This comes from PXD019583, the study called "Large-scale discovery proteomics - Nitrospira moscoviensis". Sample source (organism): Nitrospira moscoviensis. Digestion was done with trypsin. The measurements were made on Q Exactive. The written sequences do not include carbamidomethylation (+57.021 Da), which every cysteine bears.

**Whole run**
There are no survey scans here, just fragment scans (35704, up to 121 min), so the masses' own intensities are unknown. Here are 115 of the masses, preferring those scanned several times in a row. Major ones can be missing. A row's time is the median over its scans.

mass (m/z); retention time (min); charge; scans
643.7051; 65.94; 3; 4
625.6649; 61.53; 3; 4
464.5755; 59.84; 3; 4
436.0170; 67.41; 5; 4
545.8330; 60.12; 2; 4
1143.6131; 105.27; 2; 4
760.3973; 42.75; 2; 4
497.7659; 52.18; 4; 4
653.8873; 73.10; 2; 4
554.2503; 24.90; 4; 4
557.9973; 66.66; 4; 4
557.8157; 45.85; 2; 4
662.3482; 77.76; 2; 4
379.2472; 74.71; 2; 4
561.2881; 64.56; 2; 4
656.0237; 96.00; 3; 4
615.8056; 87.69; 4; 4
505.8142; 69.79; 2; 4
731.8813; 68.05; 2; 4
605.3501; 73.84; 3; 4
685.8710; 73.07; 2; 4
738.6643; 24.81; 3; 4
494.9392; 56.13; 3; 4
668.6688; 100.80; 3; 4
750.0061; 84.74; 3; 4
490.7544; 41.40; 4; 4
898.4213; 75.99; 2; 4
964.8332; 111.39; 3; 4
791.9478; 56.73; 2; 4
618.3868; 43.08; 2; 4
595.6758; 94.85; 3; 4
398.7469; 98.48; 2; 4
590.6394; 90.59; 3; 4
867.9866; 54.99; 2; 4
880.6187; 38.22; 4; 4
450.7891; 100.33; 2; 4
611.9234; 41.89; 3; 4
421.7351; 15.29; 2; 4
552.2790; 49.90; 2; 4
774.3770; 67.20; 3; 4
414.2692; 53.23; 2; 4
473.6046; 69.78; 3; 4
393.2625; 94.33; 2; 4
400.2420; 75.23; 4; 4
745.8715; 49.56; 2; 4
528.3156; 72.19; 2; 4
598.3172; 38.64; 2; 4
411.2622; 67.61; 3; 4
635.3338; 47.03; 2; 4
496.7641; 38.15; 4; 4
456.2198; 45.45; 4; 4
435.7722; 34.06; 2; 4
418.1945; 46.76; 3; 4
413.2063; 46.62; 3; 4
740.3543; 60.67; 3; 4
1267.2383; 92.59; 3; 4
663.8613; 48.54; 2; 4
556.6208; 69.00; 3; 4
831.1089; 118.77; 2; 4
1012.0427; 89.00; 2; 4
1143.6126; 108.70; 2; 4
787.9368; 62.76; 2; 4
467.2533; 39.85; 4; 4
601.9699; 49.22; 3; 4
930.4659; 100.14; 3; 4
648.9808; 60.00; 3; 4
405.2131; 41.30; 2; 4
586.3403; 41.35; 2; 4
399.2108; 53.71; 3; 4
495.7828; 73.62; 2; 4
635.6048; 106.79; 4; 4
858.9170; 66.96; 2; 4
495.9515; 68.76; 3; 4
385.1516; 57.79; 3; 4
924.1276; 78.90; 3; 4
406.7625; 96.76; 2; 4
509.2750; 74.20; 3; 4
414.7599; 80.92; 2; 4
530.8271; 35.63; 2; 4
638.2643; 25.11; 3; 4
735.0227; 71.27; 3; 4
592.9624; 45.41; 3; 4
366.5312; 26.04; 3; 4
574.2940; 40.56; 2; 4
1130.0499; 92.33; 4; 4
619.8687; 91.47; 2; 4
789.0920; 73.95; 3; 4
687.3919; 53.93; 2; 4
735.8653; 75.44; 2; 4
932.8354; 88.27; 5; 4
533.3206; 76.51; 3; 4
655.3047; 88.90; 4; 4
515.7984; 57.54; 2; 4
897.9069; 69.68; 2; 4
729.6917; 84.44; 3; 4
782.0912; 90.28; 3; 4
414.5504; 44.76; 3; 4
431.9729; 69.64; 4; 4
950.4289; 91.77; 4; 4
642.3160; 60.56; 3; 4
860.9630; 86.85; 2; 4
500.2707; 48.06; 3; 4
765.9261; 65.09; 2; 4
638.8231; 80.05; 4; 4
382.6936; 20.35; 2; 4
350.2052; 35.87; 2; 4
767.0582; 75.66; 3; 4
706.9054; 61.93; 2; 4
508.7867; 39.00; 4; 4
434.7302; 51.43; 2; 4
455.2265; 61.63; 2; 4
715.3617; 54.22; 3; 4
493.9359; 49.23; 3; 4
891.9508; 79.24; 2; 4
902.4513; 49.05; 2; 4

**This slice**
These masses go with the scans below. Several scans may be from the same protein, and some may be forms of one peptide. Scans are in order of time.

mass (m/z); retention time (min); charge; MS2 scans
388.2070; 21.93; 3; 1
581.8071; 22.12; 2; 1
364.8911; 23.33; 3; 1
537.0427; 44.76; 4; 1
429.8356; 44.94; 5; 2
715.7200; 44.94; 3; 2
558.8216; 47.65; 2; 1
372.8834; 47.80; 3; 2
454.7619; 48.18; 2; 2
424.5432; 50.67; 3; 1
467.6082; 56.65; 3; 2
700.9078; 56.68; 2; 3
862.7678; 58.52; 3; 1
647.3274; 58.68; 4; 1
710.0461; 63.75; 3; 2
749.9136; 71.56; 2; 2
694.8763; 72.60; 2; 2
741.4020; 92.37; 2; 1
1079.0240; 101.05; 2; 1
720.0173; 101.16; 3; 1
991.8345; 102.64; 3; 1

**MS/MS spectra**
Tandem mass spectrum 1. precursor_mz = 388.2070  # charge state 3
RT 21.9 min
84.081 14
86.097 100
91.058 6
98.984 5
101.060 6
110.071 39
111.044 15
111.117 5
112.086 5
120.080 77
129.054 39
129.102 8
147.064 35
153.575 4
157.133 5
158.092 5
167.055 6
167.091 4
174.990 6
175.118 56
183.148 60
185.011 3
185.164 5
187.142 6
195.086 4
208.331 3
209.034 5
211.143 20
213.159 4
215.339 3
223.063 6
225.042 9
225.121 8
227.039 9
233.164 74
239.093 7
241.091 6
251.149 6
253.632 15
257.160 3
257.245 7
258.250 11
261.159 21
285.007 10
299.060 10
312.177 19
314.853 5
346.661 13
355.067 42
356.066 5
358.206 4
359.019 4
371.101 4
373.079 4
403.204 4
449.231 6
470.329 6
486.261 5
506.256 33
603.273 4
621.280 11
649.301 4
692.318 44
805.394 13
First choice: PLFIADGHHR (confidence 0.99)
From: DUF1015 domain-containing protein (NITMOv2_3738, A0A0K2GH05)
Peaks accounted for:
* 86.10 = imm(L/I)
* 120.08 = imm(F)
* 233.16 = int(LF-CO)
* 183.15 = a2
* 175.12 = y1
* 692.32 = y6
* 110.07 = imm(H)
* 506.26 = y4
* 261.16 = int(LF)
* 211.14 = b2
* 312.18 = y2
* 253.63 = y4^2
* 805.39 = y7
* 346.66 = y6^2
* 621.28 = y5
* 225.12 = y3^2
* 449.23 = y3
* 112.09 = imm(R-NH3)
* 158.09 = y1-NH3
* 403.20 = y7^2
* 603.27 = y5-H2O
* 358.21 = b3
* 195.09 = int(GH)
* 167.09 = int(GH-CO)

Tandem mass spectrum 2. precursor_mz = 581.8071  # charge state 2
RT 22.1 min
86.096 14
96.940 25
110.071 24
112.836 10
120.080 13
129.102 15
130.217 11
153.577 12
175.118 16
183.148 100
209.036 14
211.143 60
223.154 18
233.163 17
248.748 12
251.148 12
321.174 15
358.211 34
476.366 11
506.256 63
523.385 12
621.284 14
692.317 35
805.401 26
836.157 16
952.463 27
The same neutral mass as scan 1, at another charge and at about the same time. The peaks in common include that scan's b2, b3, y1, y4, y5, y6 and y7.
First choice: PLFIADGHHR (confidence 0.99)
From: DUF1015 domain-containing protein (NITMOv2_3738, A0A0K2GH05)
Peaks accounted for:
* 183.15 = a2
* 506.26 = y4
* 211.14 = b2
* 692.32 = y6
* 358.21 = b3
* 952.46 = y8
* 805.40 = y7
* 110.07 = imm(H)
* 175.12 = y1
* 621.28 = y5
* 86.10 = imm(L/I)
* 120.08 = imm(F)

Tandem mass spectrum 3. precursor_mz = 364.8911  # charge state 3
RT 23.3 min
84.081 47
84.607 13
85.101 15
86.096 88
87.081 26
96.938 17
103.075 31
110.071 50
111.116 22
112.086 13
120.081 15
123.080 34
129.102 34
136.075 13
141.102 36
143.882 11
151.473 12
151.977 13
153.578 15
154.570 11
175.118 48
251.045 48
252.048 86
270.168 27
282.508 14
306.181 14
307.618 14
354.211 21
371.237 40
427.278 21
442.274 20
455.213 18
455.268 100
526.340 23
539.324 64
First choice: RLANVPAPVR (confidence 0.99)
From: Light-independent protochlorophyllide reductase subunit B-like C-terminal domain-containing protein (NITMOv2_3652, A0A0K2GGS8)
Peaks accounted for:
* 455.27 = b4
* 86.10 = imm(L/I)
* 539.32 = y5
* 175.12 = y1
* 371.24 = y3
* 270.17 = y5^2
* 354.21 = y3-NH3
* 442.27 = y4
* 112.09 = imm(R-NH3)

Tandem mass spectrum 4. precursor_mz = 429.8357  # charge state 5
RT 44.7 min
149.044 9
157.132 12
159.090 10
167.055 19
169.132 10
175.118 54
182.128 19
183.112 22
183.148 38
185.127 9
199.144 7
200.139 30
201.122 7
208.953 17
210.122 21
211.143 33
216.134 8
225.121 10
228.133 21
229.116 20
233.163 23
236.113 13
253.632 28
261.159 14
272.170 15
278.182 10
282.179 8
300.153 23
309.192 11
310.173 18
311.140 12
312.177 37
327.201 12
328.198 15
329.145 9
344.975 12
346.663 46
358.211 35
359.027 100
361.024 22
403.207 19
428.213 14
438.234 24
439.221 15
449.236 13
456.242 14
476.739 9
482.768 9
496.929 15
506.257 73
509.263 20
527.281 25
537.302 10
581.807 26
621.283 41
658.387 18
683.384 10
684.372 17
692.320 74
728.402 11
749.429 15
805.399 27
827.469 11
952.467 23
Compared with scan 2, the neutral mass is about 982.54 Da heavier. Recurring here: scan 2's y1, y4, y5, y6, y7 and y8.
First choice: QVVEALQSKPLFIADGHHR (confidence 0.99)
From: DUF1015 domain-containing protein (NITMOv2_3738, A0A0K2GH05)
Peaks accounted for:
* 692.32 = y6
* 506.26 = y4
* 175.12 = y1
* 346.66 = y6^2
* 621.28 = y5
* 183.15 = int(PL-CO)
* 312.18 = y2
* 358.21 = int(PLF)
* 211.14 = int(PL)
* 200.14 = a2
* 253.63 = y4^2
* 805.40 = y7
* 581.81 = y10^2
* 527.28 = b5
* 438.23 = b4-H2O
* 952.47 = y8
* 233.16 = int(LF-CO)
* 300.15 = int(VEA)
* 210.12 = b2-H2O
* 228.13 = b2
* 229.12 = int(VE)
* 403.21 = y7^2
* 310.17 = b3-NH3
* 439.22 = b4-NH3
* 456.24 = b4
* 261.16 = int(LF)
* 449.24 = y3
* 327.20 = b3
* 157.13 = int(AL-CO)
* 309.19 = b3-H2O
* 225.12 = y3^2
* 476.74 = y8^2
* 185.13 = int(AL)
* 216.13 = int(SK)
* 201.12 = int(VE-CO)
* 199.14 = int(VV)

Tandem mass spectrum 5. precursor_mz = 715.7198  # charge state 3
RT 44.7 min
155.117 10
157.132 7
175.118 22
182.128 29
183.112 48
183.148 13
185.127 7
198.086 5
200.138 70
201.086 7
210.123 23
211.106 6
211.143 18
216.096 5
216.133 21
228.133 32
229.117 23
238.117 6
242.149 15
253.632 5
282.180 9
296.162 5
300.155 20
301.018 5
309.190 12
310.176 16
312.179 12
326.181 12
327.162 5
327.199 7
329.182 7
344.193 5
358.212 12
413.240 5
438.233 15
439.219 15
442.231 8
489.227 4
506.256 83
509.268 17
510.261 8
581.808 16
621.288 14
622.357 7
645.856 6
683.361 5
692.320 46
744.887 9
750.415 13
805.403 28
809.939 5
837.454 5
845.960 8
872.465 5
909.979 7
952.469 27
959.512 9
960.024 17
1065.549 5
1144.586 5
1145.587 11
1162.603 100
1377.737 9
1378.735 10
Same neutral mass as scan 4, at another charge and at about the same time. Shared peaks include that scan's y2, y4, y4^2, y5, y6, y7, y8 and y10^2.
First choice: QVVEALQSKPLFIADGHHR (confidence 0.99)
From: DUF1015 domain-containing protein (NITMOv2_3738, A0A0K2GH05)
Peaks accounted for:
* 1162.60 = y10
* 506.26 = y4
* 200.14 = a2
* 692.32 = y6
* 228.13 = b2
* 805.40 = y7
* 952.47 = y8
* 229.12 = int(VE)
* 210.12 = b2-H2O
* 175.12 = y1
* 216.13 = int(SK)
* 300.16 = int(VEA)
* 211.14 = int(PL)
* 509.27 = b5-H2O
* 310.18 = b3-NH3
* 581.81 = y10^2
* 439.22 = b4-NH3
* 438.23 = b4-H2O
* 242.15 = int(LQ)
* 621.29 = y5
* 183.15 = int(PL-CO)
* 750.42 = b7-H2O
* 326.18 = int(QSK-H2O)
* 312.18 = y2
* 309.19 = b3-H2O
* 358.21 = int(PLF)
* 1145.59 = y10-NH3
* 1378.74 = y12+i
* 744.89 = y13-NH3^2
* 959.51 = y17^2
* 1377.74 = y12
* 510.26 = b5-NH3
* 442.23 = int(EALQ)
* 622.36 = b6-H2O
* 909.98 = y16^2
* 185.13 = int(AL)
* 201.09 = int(EA)
* 157.13 = int(AL-CO)
* 327.20 = b3
* 329.18 = int(LQS)
* 211.11 = b2-NH3
* 645.86 = y11^2
* 344.19 = int(QSK)
* 198.09 = int(QS-H2O)
* 1065.55 = y9
* 216.10 = int(QS)
* 809.94 = y14^2
* 413.24 = int(VEAL)
* 1144.59 = y10-H2O
* 253.63 = y4^2
* 837.45 = b8-H2O
* 489.23 = y4-NH3

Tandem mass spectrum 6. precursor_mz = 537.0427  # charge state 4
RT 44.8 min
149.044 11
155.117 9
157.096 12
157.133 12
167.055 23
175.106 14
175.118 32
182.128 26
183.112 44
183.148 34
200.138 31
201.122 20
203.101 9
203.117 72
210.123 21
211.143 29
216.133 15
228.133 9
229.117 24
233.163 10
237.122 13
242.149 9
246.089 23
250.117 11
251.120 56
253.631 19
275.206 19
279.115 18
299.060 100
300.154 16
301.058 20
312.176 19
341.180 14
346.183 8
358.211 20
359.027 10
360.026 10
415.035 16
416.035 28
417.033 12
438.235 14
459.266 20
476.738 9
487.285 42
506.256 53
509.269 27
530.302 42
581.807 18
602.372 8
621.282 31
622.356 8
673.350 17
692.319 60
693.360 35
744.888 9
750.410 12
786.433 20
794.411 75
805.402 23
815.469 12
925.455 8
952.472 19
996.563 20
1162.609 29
The same neutral mass as scan 4, at another charge and at about the same time. Recurring here: scan 4's y4, y4^2, y5, y6, y7, y8, y8^2 and y10^2.
First choice: QVVEALQSKPLFIADGHHR (confidence 0.99)
From: DUF1015 domain-containing protein (NITMOv2_3738, A0A0K2GH05)
Peaks accounted for:
* 692.32 = y6
* 506.26 = y4
* 175.12 = y1
* 621.28 = y5
* 200.14 = a2
* 1162.61 = y10
* 509.27 = b5-H2O
* 805.40 = y7
* 210.12 = b2-H2O
* 358.21 = int(PLF)
* 253.63 = y4^2
* 952.47 = y8
* 312.18 = y2
* 581.81 = y10^2
* 300.15 = int(VEA)
* 438.24 = b4-H2O
* 750.41 = b7-H2O
* 228.13 = b2
* 744.89 = y13-NH3^2
* 476.74 = y8^2
* 622.36 = b6-H2O

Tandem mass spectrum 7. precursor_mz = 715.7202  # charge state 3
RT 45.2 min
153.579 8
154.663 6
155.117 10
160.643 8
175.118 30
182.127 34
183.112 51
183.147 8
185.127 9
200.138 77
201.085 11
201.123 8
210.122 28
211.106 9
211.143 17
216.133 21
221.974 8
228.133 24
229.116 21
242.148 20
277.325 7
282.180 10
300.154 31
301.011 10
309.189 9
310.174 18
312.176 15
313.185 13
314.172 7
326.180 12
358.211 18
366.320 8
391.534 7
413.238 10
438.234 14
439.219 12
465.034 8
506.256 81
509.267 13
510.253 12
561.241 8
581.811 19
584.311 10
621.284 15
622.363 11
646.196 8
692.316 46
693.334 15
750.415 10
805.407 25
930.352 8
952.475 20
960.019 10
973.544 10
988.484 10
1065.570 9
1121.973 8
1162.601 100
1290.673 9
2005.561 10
Same precursor as scan 5 and at about the same time. Recurring here: that scan's y4, y5, y6, y7, y8, y9, y10 and y10^2.
First choice: QVVEALQSKPLFIADGHHR (confidence 0.99)
From: DUF1015 domain-containing protein (NITMOv2_3738, A0A0K2GH05)
Peaks accounted for:
* 1162.60 = y10
* 506.26 = y4
* 200.14 = a2
* 692.32 = y6
* 300.15 = int(VEA)
* 175.12 = y1
* 210.12 = b2-H2O
* 805.41 = y7
* 228.13 = b2
* 229.12 = int(VE)
* 216.13 = int(SK)
* 952.48 = y8
* 242.15 = int(LQ)
* 581.81 = y10^2
* 358.21 = int(PLF)
* 310.17 = b3-NH3
* 211.14 = int(PL)
* 312.18 = y2
* 621.28 = y5
* 438.23 = b4-H2O
* 313.19 = int(ALQ)
* 509.27 = b5-H2O
* 439.22 = b4-NH3
* 510.25 = b5-NH3
* 201.09 = int(EA)
* 622.36 = b6-H2O
* 413.24 = int(VEAL)
* 750.42 = b7-H2O
* 185.13 = int(AL)
* 309.19 = b3-H2O
* 211.11 = b2-NH3
* 1065.57 = y9
* 183.15 = int(PL-CO)
* 201.12 = int(VE-CO)
* 314.17 = int(EAL)

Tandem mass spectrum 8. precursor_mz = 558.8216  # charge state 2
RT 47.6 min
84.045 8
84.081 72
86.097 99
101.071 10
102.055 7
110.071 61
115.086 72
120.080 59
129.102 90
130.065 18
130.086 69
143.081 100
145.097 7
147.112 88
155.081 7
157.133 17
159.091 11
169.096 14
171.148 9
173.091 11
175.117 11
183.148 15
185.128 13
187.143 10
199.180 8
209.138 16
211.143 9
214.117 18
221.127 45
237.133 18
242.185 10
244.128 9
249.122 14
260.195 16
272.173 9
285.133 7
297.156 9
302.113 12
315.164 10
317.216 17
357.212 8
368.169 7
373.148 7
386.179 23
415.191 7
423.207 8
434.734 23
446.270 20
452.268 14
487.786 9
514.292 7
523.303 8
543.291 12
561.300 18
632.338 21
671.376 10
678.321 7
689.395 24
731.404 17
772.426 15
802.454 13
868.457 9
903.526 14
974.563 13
First choice: AAATLKDWLK (confidence 0.99)
From: DUF1015 domain-containing protein (NITMOv2_3738, A0A0K2GH05)
Peaks accounted for:
* 143.08 = b2
* 86.10 = imm(L/I)
* 129.10 = y1-H2O
* 147.11 = y1
* 84.08 = imm(K-NH3)
* 115.09 = a2
* 130.09 = y1-NH3
* 689.40 = y5
* 446.27 = y3
* 214.12 = b3
* 561.30 = y4
* 260.20 = y2
* 903.53 = y7
* 452.27 = y7^2
* 974.56 = y8
* 543.29 = y4-H2O
* 302.11 = int(DW)
* 173.09 = int(AT)
* 159.09 = imm(W)
* 671.38 = b7
* 315.16 = b4
* 242.19 = y2-H2O
* 487.79 = y8^2
* 297.16 = b4-H2O
* 244.13 = int(KD)
* 357.21 = int(LKD)
* 523.30 = y9^2
* 514.29 = y9-H2O^2
* 145.10 = int(AT-CO)
* 155.08 = int(AT-H2O)
Looks chimeric with: TFHVWEGIK (2+, m/z 558.79): b2 249.12, y3 317.22, b3 386.18, y5 632.34, y6 731.40, y7 868.46

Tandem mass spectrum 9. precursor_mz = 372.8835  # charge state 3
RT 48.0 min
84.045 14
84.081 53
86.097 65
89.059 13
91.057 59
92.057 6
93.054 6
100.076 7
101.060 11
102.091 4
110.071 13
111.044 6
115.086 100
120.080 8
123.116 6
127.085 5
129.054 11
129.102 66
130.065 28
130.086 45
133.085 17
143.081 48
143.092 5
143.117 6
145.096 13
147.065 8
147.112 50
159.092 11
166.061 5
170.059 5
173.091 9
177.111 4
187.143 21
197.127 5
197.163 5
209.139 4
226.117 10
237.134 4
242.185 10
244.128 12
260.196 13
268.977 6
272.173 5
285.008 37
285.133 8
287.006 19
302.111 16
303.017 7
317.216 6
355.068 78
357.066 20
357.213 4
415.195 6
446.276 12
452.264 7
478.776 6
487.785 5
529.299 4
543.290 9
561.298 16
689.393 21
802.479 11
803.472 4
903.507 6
The same neutral mass as scan 8, at another charge and at about the same time. The peaks in common include that scan's b2, y1, y2, y3, y4, y5, y7^2 and y8^2.
First choice: AAATLKDWLK (confidence 0.99)
From: DUF1015 domain-containing protein (NITMOv2_3738, A0A0K2GH05)
Peaks accounted for:
* 115.09 = a2
* 129.10 = y1-H2O
* 86.10 = imm(L/I)
* 84.08 = imm(K-NH3)
* 147.11 = y1
* 143.08 = b2
* 130.09 = y1-NH3
* 689.39 = y5
* 561.30 = y4
* 260.20 = y2
* 244.13 = int(AAT)
* 446.28 = y3
* 159.09 = imm(W)
* 802.48 = y6
* 226.12 = int(AAT-H2O)
* 242.19 = y2-H2O
* 543.29 = y4-H2O
* 452.26 = y7^2
* 415.20 = int(DWL)
* 478.78 = y8-H2O^2
* 487.79 = y8^2
* 357.21 = int(LKD)

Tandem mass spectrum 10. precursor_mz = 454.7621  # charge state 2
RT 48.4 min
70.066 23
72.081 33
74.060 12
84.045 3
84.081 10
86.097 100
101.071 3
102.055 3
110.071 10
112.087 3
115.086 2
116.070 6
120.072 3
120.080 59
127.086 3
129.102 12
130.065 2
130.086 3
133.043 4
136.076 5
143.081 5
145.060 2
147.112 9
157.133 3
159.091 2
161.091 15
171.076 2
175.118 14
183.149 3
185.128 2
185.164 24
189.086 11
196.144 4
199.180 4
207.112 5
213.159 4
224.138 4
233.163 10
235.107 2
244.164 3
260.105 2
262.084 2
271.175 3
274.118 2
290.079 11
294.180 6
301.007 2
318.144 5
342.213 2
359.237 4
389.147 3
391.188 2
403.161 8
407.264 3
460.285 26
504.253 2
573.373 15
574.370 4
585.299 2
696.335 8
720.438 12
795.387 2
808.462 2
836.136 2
First choice: TSFITALR (confidence 0.99)
From: DUF1015 domain-containing protein (NITMOv2_3738, A0A0K2GH05)
Peaks accounted for:
* 86.10 = imm(L/I)
* 120.08 = imm(F)
* 460.29 = y4
* 161.09 = a2
* 573.37 = y5
* 175.12 = y1
* 720.44 = y6
* 74.06 = a1
* 189.09 = b2
* 207.11 = int(SF-CO)
* 318.14 = b3-H2O
* 359.24 = y3
* 112.09 = imm(R-NH3)
* 157.13 = int(AL-CO)
* 271.18 = y2-NH3
* 342.21 = y3-NH3
* 171.08 = b2-H2O
* 185.13 = int(AL)
* 235.11 = int(SF)

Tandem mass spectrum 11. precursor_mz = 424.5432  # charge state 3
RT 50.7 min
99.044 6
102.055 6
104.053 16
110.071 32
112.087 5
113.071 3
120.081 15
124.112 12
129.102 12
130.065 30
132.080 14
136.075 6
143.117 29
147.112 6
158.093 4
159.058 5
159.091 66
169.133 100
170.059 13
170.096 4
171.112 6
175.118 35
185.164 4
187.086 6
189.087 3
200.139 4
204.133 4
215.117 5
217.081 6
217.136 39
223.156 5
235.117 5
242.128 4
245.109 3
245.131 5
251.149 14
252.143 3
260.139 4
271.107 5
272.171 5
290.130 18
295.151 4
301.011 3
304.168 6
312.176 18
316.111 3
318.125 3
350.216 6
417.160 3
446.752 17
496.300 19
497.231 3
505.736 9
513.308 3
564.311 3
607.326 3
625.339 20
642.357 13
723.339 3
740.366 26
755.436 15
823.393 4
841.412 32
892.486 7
First choice: LMWTDEALHR (confidence 0.99)
From: Light-independent protochlorophyllide reductase subunit B-like C-terminal domain-containing protein (NITMOv2_3652, A0A0K2GGS8)
Peaks accounted for:
* 159.09 = imm(W)
* 217.14 = a2
* 175.12 = y1
* 841.41 = y7
* 110.07 = imm(H)
* 740.37 = y6
* 625.34 = y5
* 496.30 = y4
* 312.18 = y2
* 290.13 = int(MW-CO)
* 104.05 = imm(M)
* 251.15 = int(LH)
* 505.74 = y8-NH3^2
* 304.17 = y5-H2O^2
* 217.08 = int(TD)
* 102.06 = imm(E)
* 223.16 = int(LH-CO)
* 245.13 = b2
* 112.09 = imm(R-NH3)
* 158.09 = y1-NH3
* 295.15 = y2-NH3
* 318.13 = int(MW)
* 316.11 = int(DEA)
* 607.33 = y5-H2O
* 417.16 = int(TDEA)
* 723.34 = y6-NH3
* 189.09 = int(TD-CO)

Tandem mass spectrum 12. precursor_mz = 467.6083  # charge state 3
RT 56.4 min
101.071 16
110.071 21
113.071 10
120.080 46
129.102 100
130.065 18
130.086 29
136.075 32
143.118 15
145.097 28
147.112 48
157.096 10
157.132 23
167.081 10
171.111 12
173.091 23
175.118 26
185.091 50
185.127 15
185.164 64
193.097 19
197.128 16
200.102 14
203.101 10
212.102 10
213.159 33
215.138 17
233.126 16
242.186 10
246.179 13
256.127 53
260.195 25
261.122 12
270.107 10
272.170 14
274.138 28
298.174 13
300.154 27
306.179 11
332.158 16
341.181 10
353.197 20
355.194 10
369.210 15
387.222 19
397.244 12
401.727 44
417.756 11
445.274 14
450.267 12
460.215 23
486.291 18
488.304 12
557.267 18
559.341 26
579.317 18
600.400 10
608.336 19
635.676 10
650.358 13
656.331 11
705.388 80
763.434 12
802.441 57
First choice: VITTALPPYAQVK (confidence 0.99)
From: DUF1015 domain-containing protein (NITMOv2_3738, A0A0K2GH05)
Peaks accounted for:
* 129.10 = y1-H2O
* 705.39 = y6
* 185.16 = a2
* 802.44 = y7
* 256.13 = int(TTA-H2O)
* 147.11 = y1
* 401.73 = y7^2
* 213.16 = b2
* 136.08 = imm(Y)
* 130.09 = y1-NH3
* 274.14 = int(TTA)
* 460.22 = int(PYAQ)
* 353.20 = y6^2
* 608.34 = y5
* 387.22 = int(ITTA)
* 557.27 = int(PPYAQ)
* 486.29 = b5
* 101.07 = imm(Q)
* 332.16 = int(PYA)
* 445.27 = y4
* 246.18 = y2
* 397.24 = b4-H2O

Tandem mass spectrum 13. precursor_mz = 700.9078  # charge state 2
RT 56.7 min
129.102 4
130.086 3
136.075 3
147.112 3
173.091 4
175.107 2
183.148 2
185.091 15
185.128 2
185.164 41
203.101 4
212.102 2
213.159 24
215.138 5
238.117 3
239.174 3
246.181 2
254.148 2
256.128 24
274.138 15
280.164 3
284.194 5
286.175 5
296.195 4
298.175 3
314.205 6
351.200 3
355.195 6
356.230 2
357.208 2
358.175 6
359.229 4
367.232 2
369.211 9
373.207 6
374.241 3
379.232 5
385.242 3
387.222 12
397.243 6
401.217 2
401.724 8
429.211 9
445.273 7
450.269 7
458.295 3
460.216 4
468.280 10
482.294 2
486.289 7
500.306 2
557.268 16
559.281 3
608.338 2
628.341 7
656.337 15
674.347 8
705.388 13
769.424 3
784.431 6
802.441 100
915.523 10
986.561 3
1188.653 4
The same neutral mass as scan 12, in a different charge state and at about the same time. Shared peaks include that scan's b5, y1, y2, y4, y5, y6, y7 and y7^2.
First choice: VITTALPPYAQVK (confidence 0.99)
From: DUF1015 domain-containing protein (NITMOv2_3738, A0A0K2GH05)
Peaks accounted for:
* 802.44 = y7
* 185.16 = a2
* 256.13 = int(TTA-H2O)
* 213.16 = b2
* 557.27 = int(PPYAQ)
* 656.34 = int(PPYAQV)
* 185.09 = int(TT-H2O)
* 274.14 = int(TTA)
* 705.39 = y6
* 387.22 = int(ITTA)
* 915.52 = y8
* 468.28 = b5-H2O
* 429.21 = int(PPYA)
* 401.72 = y7^2
* 486.29 = b5
* 445.27 = y4
* 314.21 = b3
* 358.18 = int(PPY)
* 397.24 = b4-H2O
* 215.14 = int(IT)
* 286.18 = int(TAL)
* 379.23 = int(ALPP)
* 1188.65 = y11
* 296.20 = b3-H2O
* 203.10 = int(TT)
* 460.22 = int(PYAQ)
* 173.09 = int(TA)
* 129.10 = y1-H2O
* 986.56 = y9
* 374.24 = y3
* 130.09 = y1-NH3
* 458.30 = a5
* 559.28 = int(PYAQV)
* 147.11 = y1
* 136.08 = imm(Y)
* 185.13 = int(AL)
* 357.21 = y3-NH3
* 246.18 = y2
* 175.11 = int(TT-CO)
* 608.34 = y5
* 356.23 = y3-H2O

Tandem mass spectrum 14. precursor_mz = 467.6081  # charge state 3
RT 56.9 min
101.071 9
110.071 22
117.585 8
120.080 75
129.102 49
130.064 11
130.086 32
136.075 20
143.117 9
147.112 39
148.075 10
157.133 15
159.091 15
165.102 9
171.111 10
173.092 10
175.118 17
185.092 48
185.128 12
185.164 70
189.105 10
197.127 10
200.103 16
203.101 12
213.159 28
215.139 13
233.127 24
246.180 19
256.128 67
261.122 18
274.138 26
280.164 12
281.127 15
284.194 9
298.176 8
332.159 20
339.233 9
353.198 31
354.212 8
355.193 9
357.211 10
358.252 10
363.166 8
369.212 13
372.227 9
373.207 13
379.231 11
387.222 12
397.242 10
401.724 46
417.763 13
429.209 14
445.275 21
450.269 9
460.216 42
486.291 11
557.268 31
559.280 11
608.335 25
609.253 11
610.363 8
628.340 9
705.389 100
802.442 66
The same precursor as scan 12 and at about the same time. The peaks in common include scan 12's y1, y2, y4, y5, y6, y6^2, y7 and y7^2.
First choice: VITTALPPYAQVK (confidence 0.99)
From: DUF1015 domain-containing protein (NITMOv2_3738, A0A0K2GH05)
Peaks accounted for:
* 705.39 = y6
* 185.16 = a2
* 256.13 = int(TTA-H2O)
* 802.44 = y7
* 129.10 = y1-H2O
* 401.72 = y7^2
* 460.22 = int(PYAQ)
* 147.11 = y1
* 130.09 = y1-NH3
* 353.20 = y6^2
* 557.27 = int(PPYAQ)
* 213.16 = b2
* 274.14 = int(TTA)
* 608.34 = y5
* 445.28 = y4
* 136.08 = imm(Y)
* 332.16 = int(PYA)
* 246.18 = y2
* 429.21 = int(PPYA)
* 387.22 = int(ITTA)
* 379.23 = int(ALPP)
* 486.29 = b5
* 397.24 = b4-H2O
* 357.21 = y3-NH3
* 101.07 = imm(Q)
* 363.17 = int(YAQ)

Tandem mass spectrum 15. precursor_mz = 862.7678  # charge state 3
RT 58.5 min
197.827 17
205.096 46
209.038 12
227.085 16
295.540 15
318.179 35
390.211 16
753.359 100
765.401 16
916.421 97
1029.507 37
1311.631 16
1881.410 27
First choice: GFLATTKLESLDSGHIYPHENTR (confidence 0.90)
From: DUF1015 domain-containing protein (NITMOv2_3738, A0A0K2GH05)
Peaks accounted for:
* 753.36 = y6
* 916.42 = y7
* 205.10 = b2
* 1029.51 = y8
* 318.18 = b3
* 390.21 = y3

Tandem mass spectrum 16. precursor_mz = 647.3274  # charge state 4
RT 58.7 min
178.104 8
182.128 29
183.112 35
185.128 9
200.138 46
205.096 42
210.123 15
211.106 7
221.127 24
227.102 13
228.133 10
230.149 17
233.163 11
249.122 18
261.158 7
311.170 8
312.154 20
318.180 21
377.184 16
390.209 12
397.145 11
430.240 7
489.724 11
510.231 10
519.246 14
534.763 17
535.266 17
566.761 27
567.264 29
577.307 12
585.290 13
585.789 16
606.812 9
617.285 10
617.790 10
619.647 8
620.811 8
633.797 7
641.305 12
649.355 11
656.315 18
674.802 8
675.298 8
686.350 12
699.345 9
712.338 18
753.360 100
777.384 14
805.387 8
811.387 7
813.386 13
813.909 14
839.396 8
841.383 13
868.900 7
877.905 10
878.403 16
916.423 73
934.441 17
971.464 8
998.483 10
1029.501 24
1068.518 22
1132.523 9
The same neutral mass as scan 15, at another charge and at about the same time. Shared peaks include scan 15's b2, b3, y3, y6, y7 and y8.
First choice: GFLATTKLESLDSGHIYPHENTR (confidence 0.99)
From: DUF1015 domain-containing protein (NITMOv2_3738, A0A0K2GH05)
Peaks accounted for:
* 753.36 = y6
* 916.42 = y7
* 205.10 = b2
* 1029.50 = y8
* 318.18 = b3
* 656.32 = y5
* 934.44 = y16^2
* 878.40 = y15^2+i
* 377.18 = y6^2
* 519.25 = y4
* 813.39 = y14^2
* 390.21 = y3
* 397.15 = int(DSGH)
* 877.91 = y15^2
* 998.48 = y17^2
* 868.90 = y15-H2O^2

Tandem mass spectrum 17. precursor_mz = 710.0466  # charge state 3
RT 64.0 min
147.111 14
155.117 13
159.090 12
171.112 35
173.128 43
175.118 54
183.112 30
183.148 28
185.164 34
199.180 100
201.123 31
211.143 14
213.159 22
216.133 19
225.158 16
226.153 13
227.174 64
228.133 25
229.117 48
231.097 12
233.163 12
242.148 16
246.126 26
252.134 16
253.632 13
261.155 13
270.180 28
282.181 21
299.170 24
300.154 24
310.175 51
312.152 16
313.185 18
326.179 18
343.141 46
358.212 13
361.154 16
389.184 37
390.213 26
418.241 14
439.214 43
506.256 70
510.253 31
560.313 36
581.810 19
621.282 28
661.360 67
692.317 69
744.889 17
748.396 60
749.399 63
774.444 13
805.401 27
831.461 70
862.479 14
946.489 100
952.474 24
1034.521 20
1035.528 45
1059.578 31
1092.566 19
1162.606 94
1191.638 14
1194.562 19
Relative to scan 5, this peptide measures about 17.02 Da lighter. The peaks in common include scan 5's y4, y4^2, y5, y6, y7, y8, y10 and y10^2. Shifted by that mass: scan 5's b3 to 310.18.
First choice: (-17.03)-QVVEALQSKPLFIADGHHR (confidence 0.99)
From: DUF1015 domain-containing protein (NITMOv2_3738, A0A0K2GH05)
Peaks accounted for:
* 1162.61 = y10
* 506.26 = y4
* 692.32 = y6
* 175.12 = y1
* 310.18 = b3
* 439.21 = b4
* 510.25 = b5
* 183.11 = a2
* 621.28 = y5
* 805.40 = y7
* 952.47 = y8
* 300.15 = int(VEA)
* 282.18 = a3
* 581.81 = y10^2
* 313.19 = int(ALQ)
* 744.89 = y13-NH3^2
* 358.21 = int(PLF)
* 253.63 = y4^2

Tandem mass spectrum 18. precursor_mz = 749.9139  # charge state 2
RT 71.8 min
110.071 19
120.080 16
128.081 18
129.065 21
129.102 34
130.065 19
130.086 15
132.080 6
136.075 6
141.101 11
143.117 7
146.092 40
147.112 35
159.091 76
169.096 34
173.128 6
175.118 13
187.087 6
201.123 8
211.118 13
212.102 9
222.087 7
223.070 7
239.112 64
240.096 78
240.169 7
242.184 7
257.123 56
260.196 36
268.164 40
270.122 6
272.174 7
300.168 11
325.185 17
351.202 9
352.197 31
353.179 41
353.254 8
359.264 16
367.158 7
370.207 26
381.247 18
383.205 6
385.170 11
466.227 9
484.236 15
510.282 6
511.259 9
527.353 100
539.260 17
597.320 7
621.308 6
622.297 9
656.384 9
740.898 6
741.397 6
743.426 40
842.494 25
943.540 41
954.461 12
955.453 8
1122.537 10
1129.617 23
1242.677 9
First choice: QQLWTVSEPAVLK (confidence 0.99)
From: DUF1015 domain-containing protein (NITMOv2_3738, A0A0K2GH05)
Peaks accounted for:
* 527.35 = y5
* 240.10 = b2-NH3
* 159.09 = imm(W)
* 239.11 = b2-H2O
* 257.12 = b2
* 943.54 = y9
* 353.18 = b3-NH3
* 743.43 = y7
* 268.16 = int(PAV)
* 260.20 = y2
* 147.11 = y1
* 129.10 = y1-H2O
* 169.10 = int(PA)
* 352.20 = b3-H2O
* 370.21 = b3
* 842.49 = y8
* 1129.62 = y10
* 381.25 = int(PAVL)
* 539.26 = b4-NH3
* 359.26 = y3
* 130.09 = y1-NH3
* 954.46 = b8-H2O
* 385.17 = int(SEPA)
* 141.10 = int(PA-CO)
* 300.17 = int(LW)
* 201.12 = int(TV)
* 955.45 = b8-NH3
* 242.18 = y2-H2O
* 272.17 = int(LW-CO)
* 173.13 = int(TV-CO)
* 741.40 = parent-NH3^2

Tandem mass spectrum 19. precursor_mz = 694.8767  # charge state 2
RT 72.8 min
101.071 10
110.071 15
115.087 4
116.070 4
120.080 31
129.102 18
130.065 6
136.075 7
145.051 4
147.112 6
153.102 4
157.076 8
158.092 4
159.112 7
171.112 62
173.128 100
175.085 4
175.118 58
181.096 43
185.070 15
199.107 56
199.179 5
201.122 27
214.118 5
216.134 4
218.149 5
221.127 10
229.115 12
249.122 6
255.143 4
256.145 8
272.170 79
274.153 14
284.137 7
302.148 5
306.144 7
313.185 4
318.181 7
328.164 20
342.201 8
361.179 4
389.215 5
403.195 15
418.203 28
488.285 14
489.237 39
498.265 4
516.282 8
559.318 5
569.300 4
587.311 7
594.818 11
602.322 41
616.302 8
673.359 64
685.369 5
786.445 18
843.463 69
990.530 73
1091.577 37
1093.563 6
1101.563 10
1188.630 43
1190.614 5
First choice: TVPTFGLALAGADR (confidence 0.99)
From: DUF1015 domain-containing protein (NITMOv2_3738, A0A0K2GH05)
Peaks accounted for:
* 173.13 = a2
* 990.53 = y10
* 843.46 = y9
* 673.36 = y7
* 171.11 = int(GL)
* 175.12 = y1
* 199.11 = int(PT)
* 181.10 = int(PT-H2O)
* 1188.63 = y12
* 602.32 = y6
* 489.24 = y5
* 1091.58 = y11
* 120.08 = imm(F)
* 418.20 = y4
* 201.12 = b2
* 786.45 = y8
* 403.20 = int(PTFG)
* 594.82 = y12^2
* 221.13 = int(TF-CO)
* 516.28 = int(PTFGL)
* 318.18 = int(FGL)
* 587.31 = int(PTFGLA)
* 306.14 = int(TFG)
* 249.12 = int(TF)
* 389.22 = int(FGLA)
* 158.09 = y1-NH3
* 313.19 = int(ALAG)
* 361.18 = y3

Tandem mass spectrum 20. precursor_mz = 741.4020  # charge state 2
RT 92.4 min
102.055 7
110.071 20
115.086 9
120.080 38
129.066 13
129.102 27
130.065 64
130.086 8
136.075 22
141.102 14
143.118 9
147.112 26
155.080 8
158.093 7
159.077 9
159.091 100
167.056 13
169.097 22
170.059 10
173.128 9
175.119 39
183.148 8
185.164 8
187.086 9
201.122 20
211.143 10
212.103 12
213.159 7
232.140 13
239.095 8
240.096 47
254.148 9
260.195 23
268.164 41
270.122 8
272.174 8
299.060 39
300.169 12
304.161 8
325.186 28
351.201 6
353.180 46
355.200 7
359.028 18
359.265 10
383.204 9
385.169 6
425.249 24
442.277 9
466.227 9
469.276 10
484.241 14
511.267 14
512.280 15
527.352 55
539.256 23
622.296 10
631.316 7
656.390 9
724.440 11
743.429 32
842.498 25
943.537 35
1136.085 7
Compared with scan 18, the neutral mass is about 17.02 Da lighter. Shared peaks include that scan's y1, y2, y3, y5, y7, y8 and y9. Shifted by that mass: that scan's b2 to 240.10, b3 to 353.18.
First choice: (-17.03)-QQLWTVSEPAVLK (confidence 0.99)
From: DUF1015 domain-containing protein (NITMOv2_3738, A0A0K2GH05)
Peaks accounted for:
* 159.09 = imm(W)
* 527.35 = y5
* 240.10 = b2
* 353.18 = b3
* 268.16 = int(PAV)
* 943.54 = y9
* 743.43 = y7
* 325.19 = a3
* 129.10 = y1-H2O
* 147.11 = y1
* 842.50 = y8
* 539.26 = b4
* 260.20 = y2
* 169.10 = int(PA)
* 201.12 = int(TV)
* 141.10 = int(PA-CO)
* 511.27 = a4
* 300.17 = int(LW)
* 212.10 = a2
* 359.27 = y3
* 622.30 = b5-H2O
* 173.13 = int(TV-CO)
* 656.39 = y6
* 130.09 = y1-NH3
* 272.17 = int(LW-CO)
* 185.16 = int(VL-CO)
* 213.16 = int(VL)
* 102.06 = imm(E)
* 385.17 = int(SEPA)

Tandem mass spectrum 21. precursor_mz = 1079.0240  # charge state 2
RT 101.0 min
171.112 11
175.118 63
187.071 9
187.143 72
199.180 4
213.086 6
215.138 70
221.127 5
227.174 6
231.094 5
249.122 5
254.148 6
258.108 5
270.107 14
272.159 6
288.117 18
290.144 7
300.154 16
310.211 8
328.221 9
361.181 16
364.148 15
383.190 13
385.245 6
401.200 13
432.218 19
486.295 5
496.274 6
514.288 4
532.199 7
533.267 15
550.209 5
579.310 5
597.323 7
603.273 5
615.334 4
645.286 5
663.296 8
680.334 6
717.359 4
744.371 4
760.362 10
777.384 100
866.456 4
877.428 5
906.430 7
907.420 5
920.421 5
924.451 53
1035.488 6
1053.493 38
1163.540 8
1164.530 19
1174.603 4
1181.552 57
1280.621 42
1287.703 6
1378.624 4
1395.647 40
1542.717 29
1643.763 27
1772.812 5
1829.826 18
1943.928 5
First choice: TLLGETFDVQEFPFTAADR (confidence 0.99)
From: DUF1015 domain-containing protein (NITMOv2_3738, A0A0K2GH05)
Peaks accounted for:
* 777.38 = y7
* 187.14 = a2
* 215.14 = b2
* 175.12 = y1
* 1181.55 = y10
* 924.45 = y8
* 1280.62 = y11
* 1395.65 = y12
* 1053.49 = y9
* 1542.72 = y13
* 1643.76 = y14
* 432.22 = y4
* 1164.53 = y10-NH3
* 288.12 = int(GET)
* 1829.83 = y16
* 300.15 = int(LGE)
* 361.18 = y3
* 533.27 = y5
* 364.15 = int(TFD)
* 270.11 = int(GET-H2O)
* 401.20 = int(LGET)
* 171.11 = int(LG)
* 760.36 = y7-NH3
* 328.22 = b3
* 187.07 = int(GE)
* 310.21 = b3-H2O
* 1163.54 = y10-H2O
* 290.14 = y2
* 597.32 = b6-H2O
* 496.27 = b5-H2O
* 385.25 = b4
* 680.33 = y6
* 227.17 = int(LL)
* 1035.49 = y9-H2O
* 1772.81 = y15
* 221.13 = int(TF-CO)
* 603.27 = int(PFTAAD)
* 907.42 = y8-NH3
* 249.12 = int(TF)
* 258.11 = int(QE)
* 877.43 = b8
* 615.33 = b6
* 199.18 = int(LL-CO)
* 1378.62 = y12-NH3
* 514.29 = b5

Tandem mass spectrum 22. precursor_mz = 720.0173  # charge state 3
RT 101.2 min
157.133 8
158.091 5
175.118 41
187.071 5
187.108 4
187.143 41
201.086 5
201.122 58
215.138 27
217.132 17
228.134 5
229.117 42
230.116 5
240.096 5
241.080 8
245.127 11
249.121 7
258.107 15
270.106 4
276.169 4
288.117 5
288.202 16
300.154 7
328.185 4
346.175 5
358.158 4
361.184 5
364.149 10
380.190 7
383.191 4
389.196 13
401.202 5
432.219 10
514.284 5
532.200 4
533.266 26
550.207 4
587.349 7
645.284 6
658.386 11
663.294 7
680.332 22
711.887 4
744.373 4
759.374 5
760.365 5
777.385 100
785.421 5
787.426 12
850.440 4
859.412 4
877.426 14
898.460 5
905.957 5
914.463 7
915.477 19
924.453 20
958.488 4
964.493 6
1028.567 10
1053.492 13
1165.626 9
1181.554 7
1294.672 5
First choice: TLLGETFDVQEFPFTAADR as its M+1 isotope (confidence 0.99)
From: DUF1015 domain-containing protein (NITMOv2_3738, A0A0K2GH05)
Peaks accounted for:
* 777.39 = y7
* 187.14 = a2
* 175.12 = y1
* 215.14 = b2
* 533.27 = y5
* 680.33 = y6
* 924.45 = y8
* 217.13 = int(FP-CO)
* 258.11 = int(QE)
* 877.43 = b8
* 1053.49 = y9
* 389.20 = y7^2
* 245.13 = int(FP)
* 364.15 = int(TFD)
* 432.22 = y4
* 380.19 = y7-H2O^2
* 300.15 = int(LGE)
* 249.12 = int(TF)
* 1181.55 = y10
* 361.18 = y3
* 514.28 = b5
* 187.07 = int(GE)
* 346.18 = int(PFT)
* 759.37 = y7-H2O
* 760.37 = y7-NH3
* 228.13 = int(VQ)
* 288.12 = int(GET)
* 240.10 = int(QE-H2O)
* 401.20 = int(LGET)
* 158.09 = y1-NH3
* 270.11 = int(GET-H2O)
* 859.41 = b8-H2O
* 958.49 = b9-H2O

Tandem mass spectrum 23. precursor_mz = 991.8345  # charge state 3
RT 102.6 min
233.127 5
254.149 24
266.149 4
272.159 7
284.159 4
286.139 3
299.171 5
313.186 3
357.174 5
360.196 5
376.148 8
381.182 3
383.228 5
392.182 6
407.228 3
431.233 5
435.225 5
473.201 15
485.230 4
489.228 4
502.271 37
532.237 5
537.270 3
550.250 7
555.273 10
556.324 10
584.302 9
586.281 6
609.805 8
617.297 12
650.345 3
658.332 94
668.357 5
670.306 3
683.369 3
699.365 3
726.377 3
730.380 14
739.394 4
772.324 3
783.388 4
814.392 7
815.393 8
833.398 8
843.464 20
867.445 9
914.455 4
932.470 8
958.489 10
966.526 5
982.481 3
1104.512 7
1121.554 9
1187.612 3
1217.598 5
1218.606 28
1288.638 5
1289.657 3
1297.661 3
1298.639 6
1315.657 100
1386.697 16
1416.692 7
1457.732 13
First choice: GTLYDPSVVGDIAQVAAPPYDIIDAAGQR as its M+1 isotope (confidence 0.99)
From: DUF1015 domain-containing protein (NITMOv2_3738, A0A0K2GH05)
Peaks accounted for:
* 1315.66 = y12
* 658.33 = y12^2
* 502.27 = y5
* 1218.61 = y11
* 254.15 = b3-H2O
* 843.46 = y8
* 1386.70 = y13
* 473.20 = int(PPYD)
* 730.38 = y7
* 1457.73 = y14
* 617.30 = y6
* 555.27 = int(PSVVGD)
* 958.49 = y9
* 1121.55 = y10
* 833.40 = b8
* 609.81 = y11^2
* 932.47 = b9
* 815.39 = b8-H2O
* 376.15 = int(YDP)
* 550.25 = b5
* 1416.69 = b14
* 1104.51 = b11
* 272.16 = b3
* 1298.64 = y12-NH3
* 392.18 = int(LYD)
* 586.28 = int(PPYDI)
* 532.24 = b5-H2O
* 1288.64 = b13
* 299.17 = int(AQV)
* 435.23 = b4
* 360.20 = y3
* 357.17 = int(GDIA)
* 431.23 = y4
* 1217.60 = b12
* 383.23 = int(PSVV)
* 284.16 = int(PSV)
* 489.23 = int(LYDP)
* 914.46 = b9-H2O
* 266.15 = int(APP)
* 407.23 = a4
* 313.19 = int(IAQ)
* 286.14 = int(GDI)
* 699.37 = int(PPYDII)

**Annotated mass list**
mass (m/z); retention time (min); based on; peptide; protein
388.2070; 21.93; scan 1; PLFIADGHHR; DUF1015 domain-containing protein (A0A0K2GH05)
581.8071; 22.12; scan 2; PLFIADGHHR; DUF1015 domain-containing protein (A0A0K2GH05)
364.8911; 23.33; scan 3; RLANVPAPVR; Light-independent protochlorophyllide reductase subunit B-like C-terminal domain-containing protein (A0A0K2GGS8)
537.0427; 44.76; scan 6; QVVEALQSKPLFIADGHHR; DUF1015 domain-containing protein (A0A0K2GH05)
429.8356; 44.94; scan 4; QVVEALQSKPLFIADGHHR; DUF1015 domain-containing protein (A0A0K2GH05)
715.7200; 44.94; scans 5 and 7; QVVEALQSKPLFIADGHHR; DUF1015 domain-containing protein (A0A0K2GH05)
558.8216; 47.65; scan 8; AAATLKDWLK; DUF1015 domain-containing protein (A0A0K2GH05)
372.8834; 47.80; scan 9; AAATLKDWLK; DUF1015 domain-containing protein (A0A0K2GH05)
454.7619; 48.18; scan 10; TSFITALR; DUF1015 domain-containing protein (A0A0K2GH05)
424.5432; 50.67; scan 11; LMWTDEALHR; Light-independent protochlorophyllide reductase subunit B-like C-terminal domain-containing protein (A0A0K2GGS8)
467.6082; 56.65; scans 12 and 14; VITTALPPYAQVK; DUF1015 domain-containing protein (A0A0K2GH05)
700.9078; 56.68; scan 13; VITTALPPYAQVK; DUF1015 domain-containing protein (A0A0K2GH05)
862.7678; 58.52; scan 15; GFLATTKLESLDSGHIYPHENTR; DUF1015 domain-containing protein (A0A0K2GH05)
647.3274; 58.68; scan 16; GFLATTKLESLDSGHIYPHENTR; DUF1015 domain-containing protein (A0A0K2GH05)
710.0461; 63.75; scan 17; (-17.03)-QVVEALQSKPLFIADGHHR; DUF1015 domain-containing protein (A0A0K2GH05)
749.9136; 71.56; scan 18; QQLWTVSEPAVLK; DUF1015 domain-containing protein (A0A0K2GH05)
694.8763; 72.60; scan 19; TVPTFGLALAGADR; DUF1015 domain-containing protein (A0A0K2GH05)
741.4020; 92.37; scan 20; (-17.03)-QQLWTVSEPAVLK; DUF1015 domain-containing protein (A0A0K2GH05)
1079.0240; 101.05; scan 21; TLLGETFDVQEFPFTAADR; DUF1015 domain-containing protein (A0A0K2GH05)
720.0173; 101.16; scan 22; TLLGETFDVQEFPFTAADR as its M+1 isotope; DUF1015 domain-containing protein (A0A0K2GH05)
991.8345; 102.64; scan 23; GTLYDPSVVGDIAQVAAPPYDIIDAAGQR as its M+1 isotope; DUF1015 domain-containing protein (A0A0K2GH05)

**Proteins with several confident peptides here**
- Scans 1, 2, 4, 5, 6, 7, 8, 9, 10, 12, 13, 14, 15, 16, 17, 18, 19, 20, 21, 22 and 23: 10 peptides of DUF1015 domain-containing protein (NITMOv2_3738, A0A0K2GH05). These scans cover residues 9-37, 69-78, 113-135, 192-223, 270-301, 306-313 and 318-331 of its 440 residues.
- Scans 3 and 11: 2 peptides of Light-independent protochlorophyllide reductase subunit B-like C-terminal domain-containing protein (NITMOv2_3652, A0A0K2GGS8). These scans cover residues 56-65 and 116-125 of its 164 residues.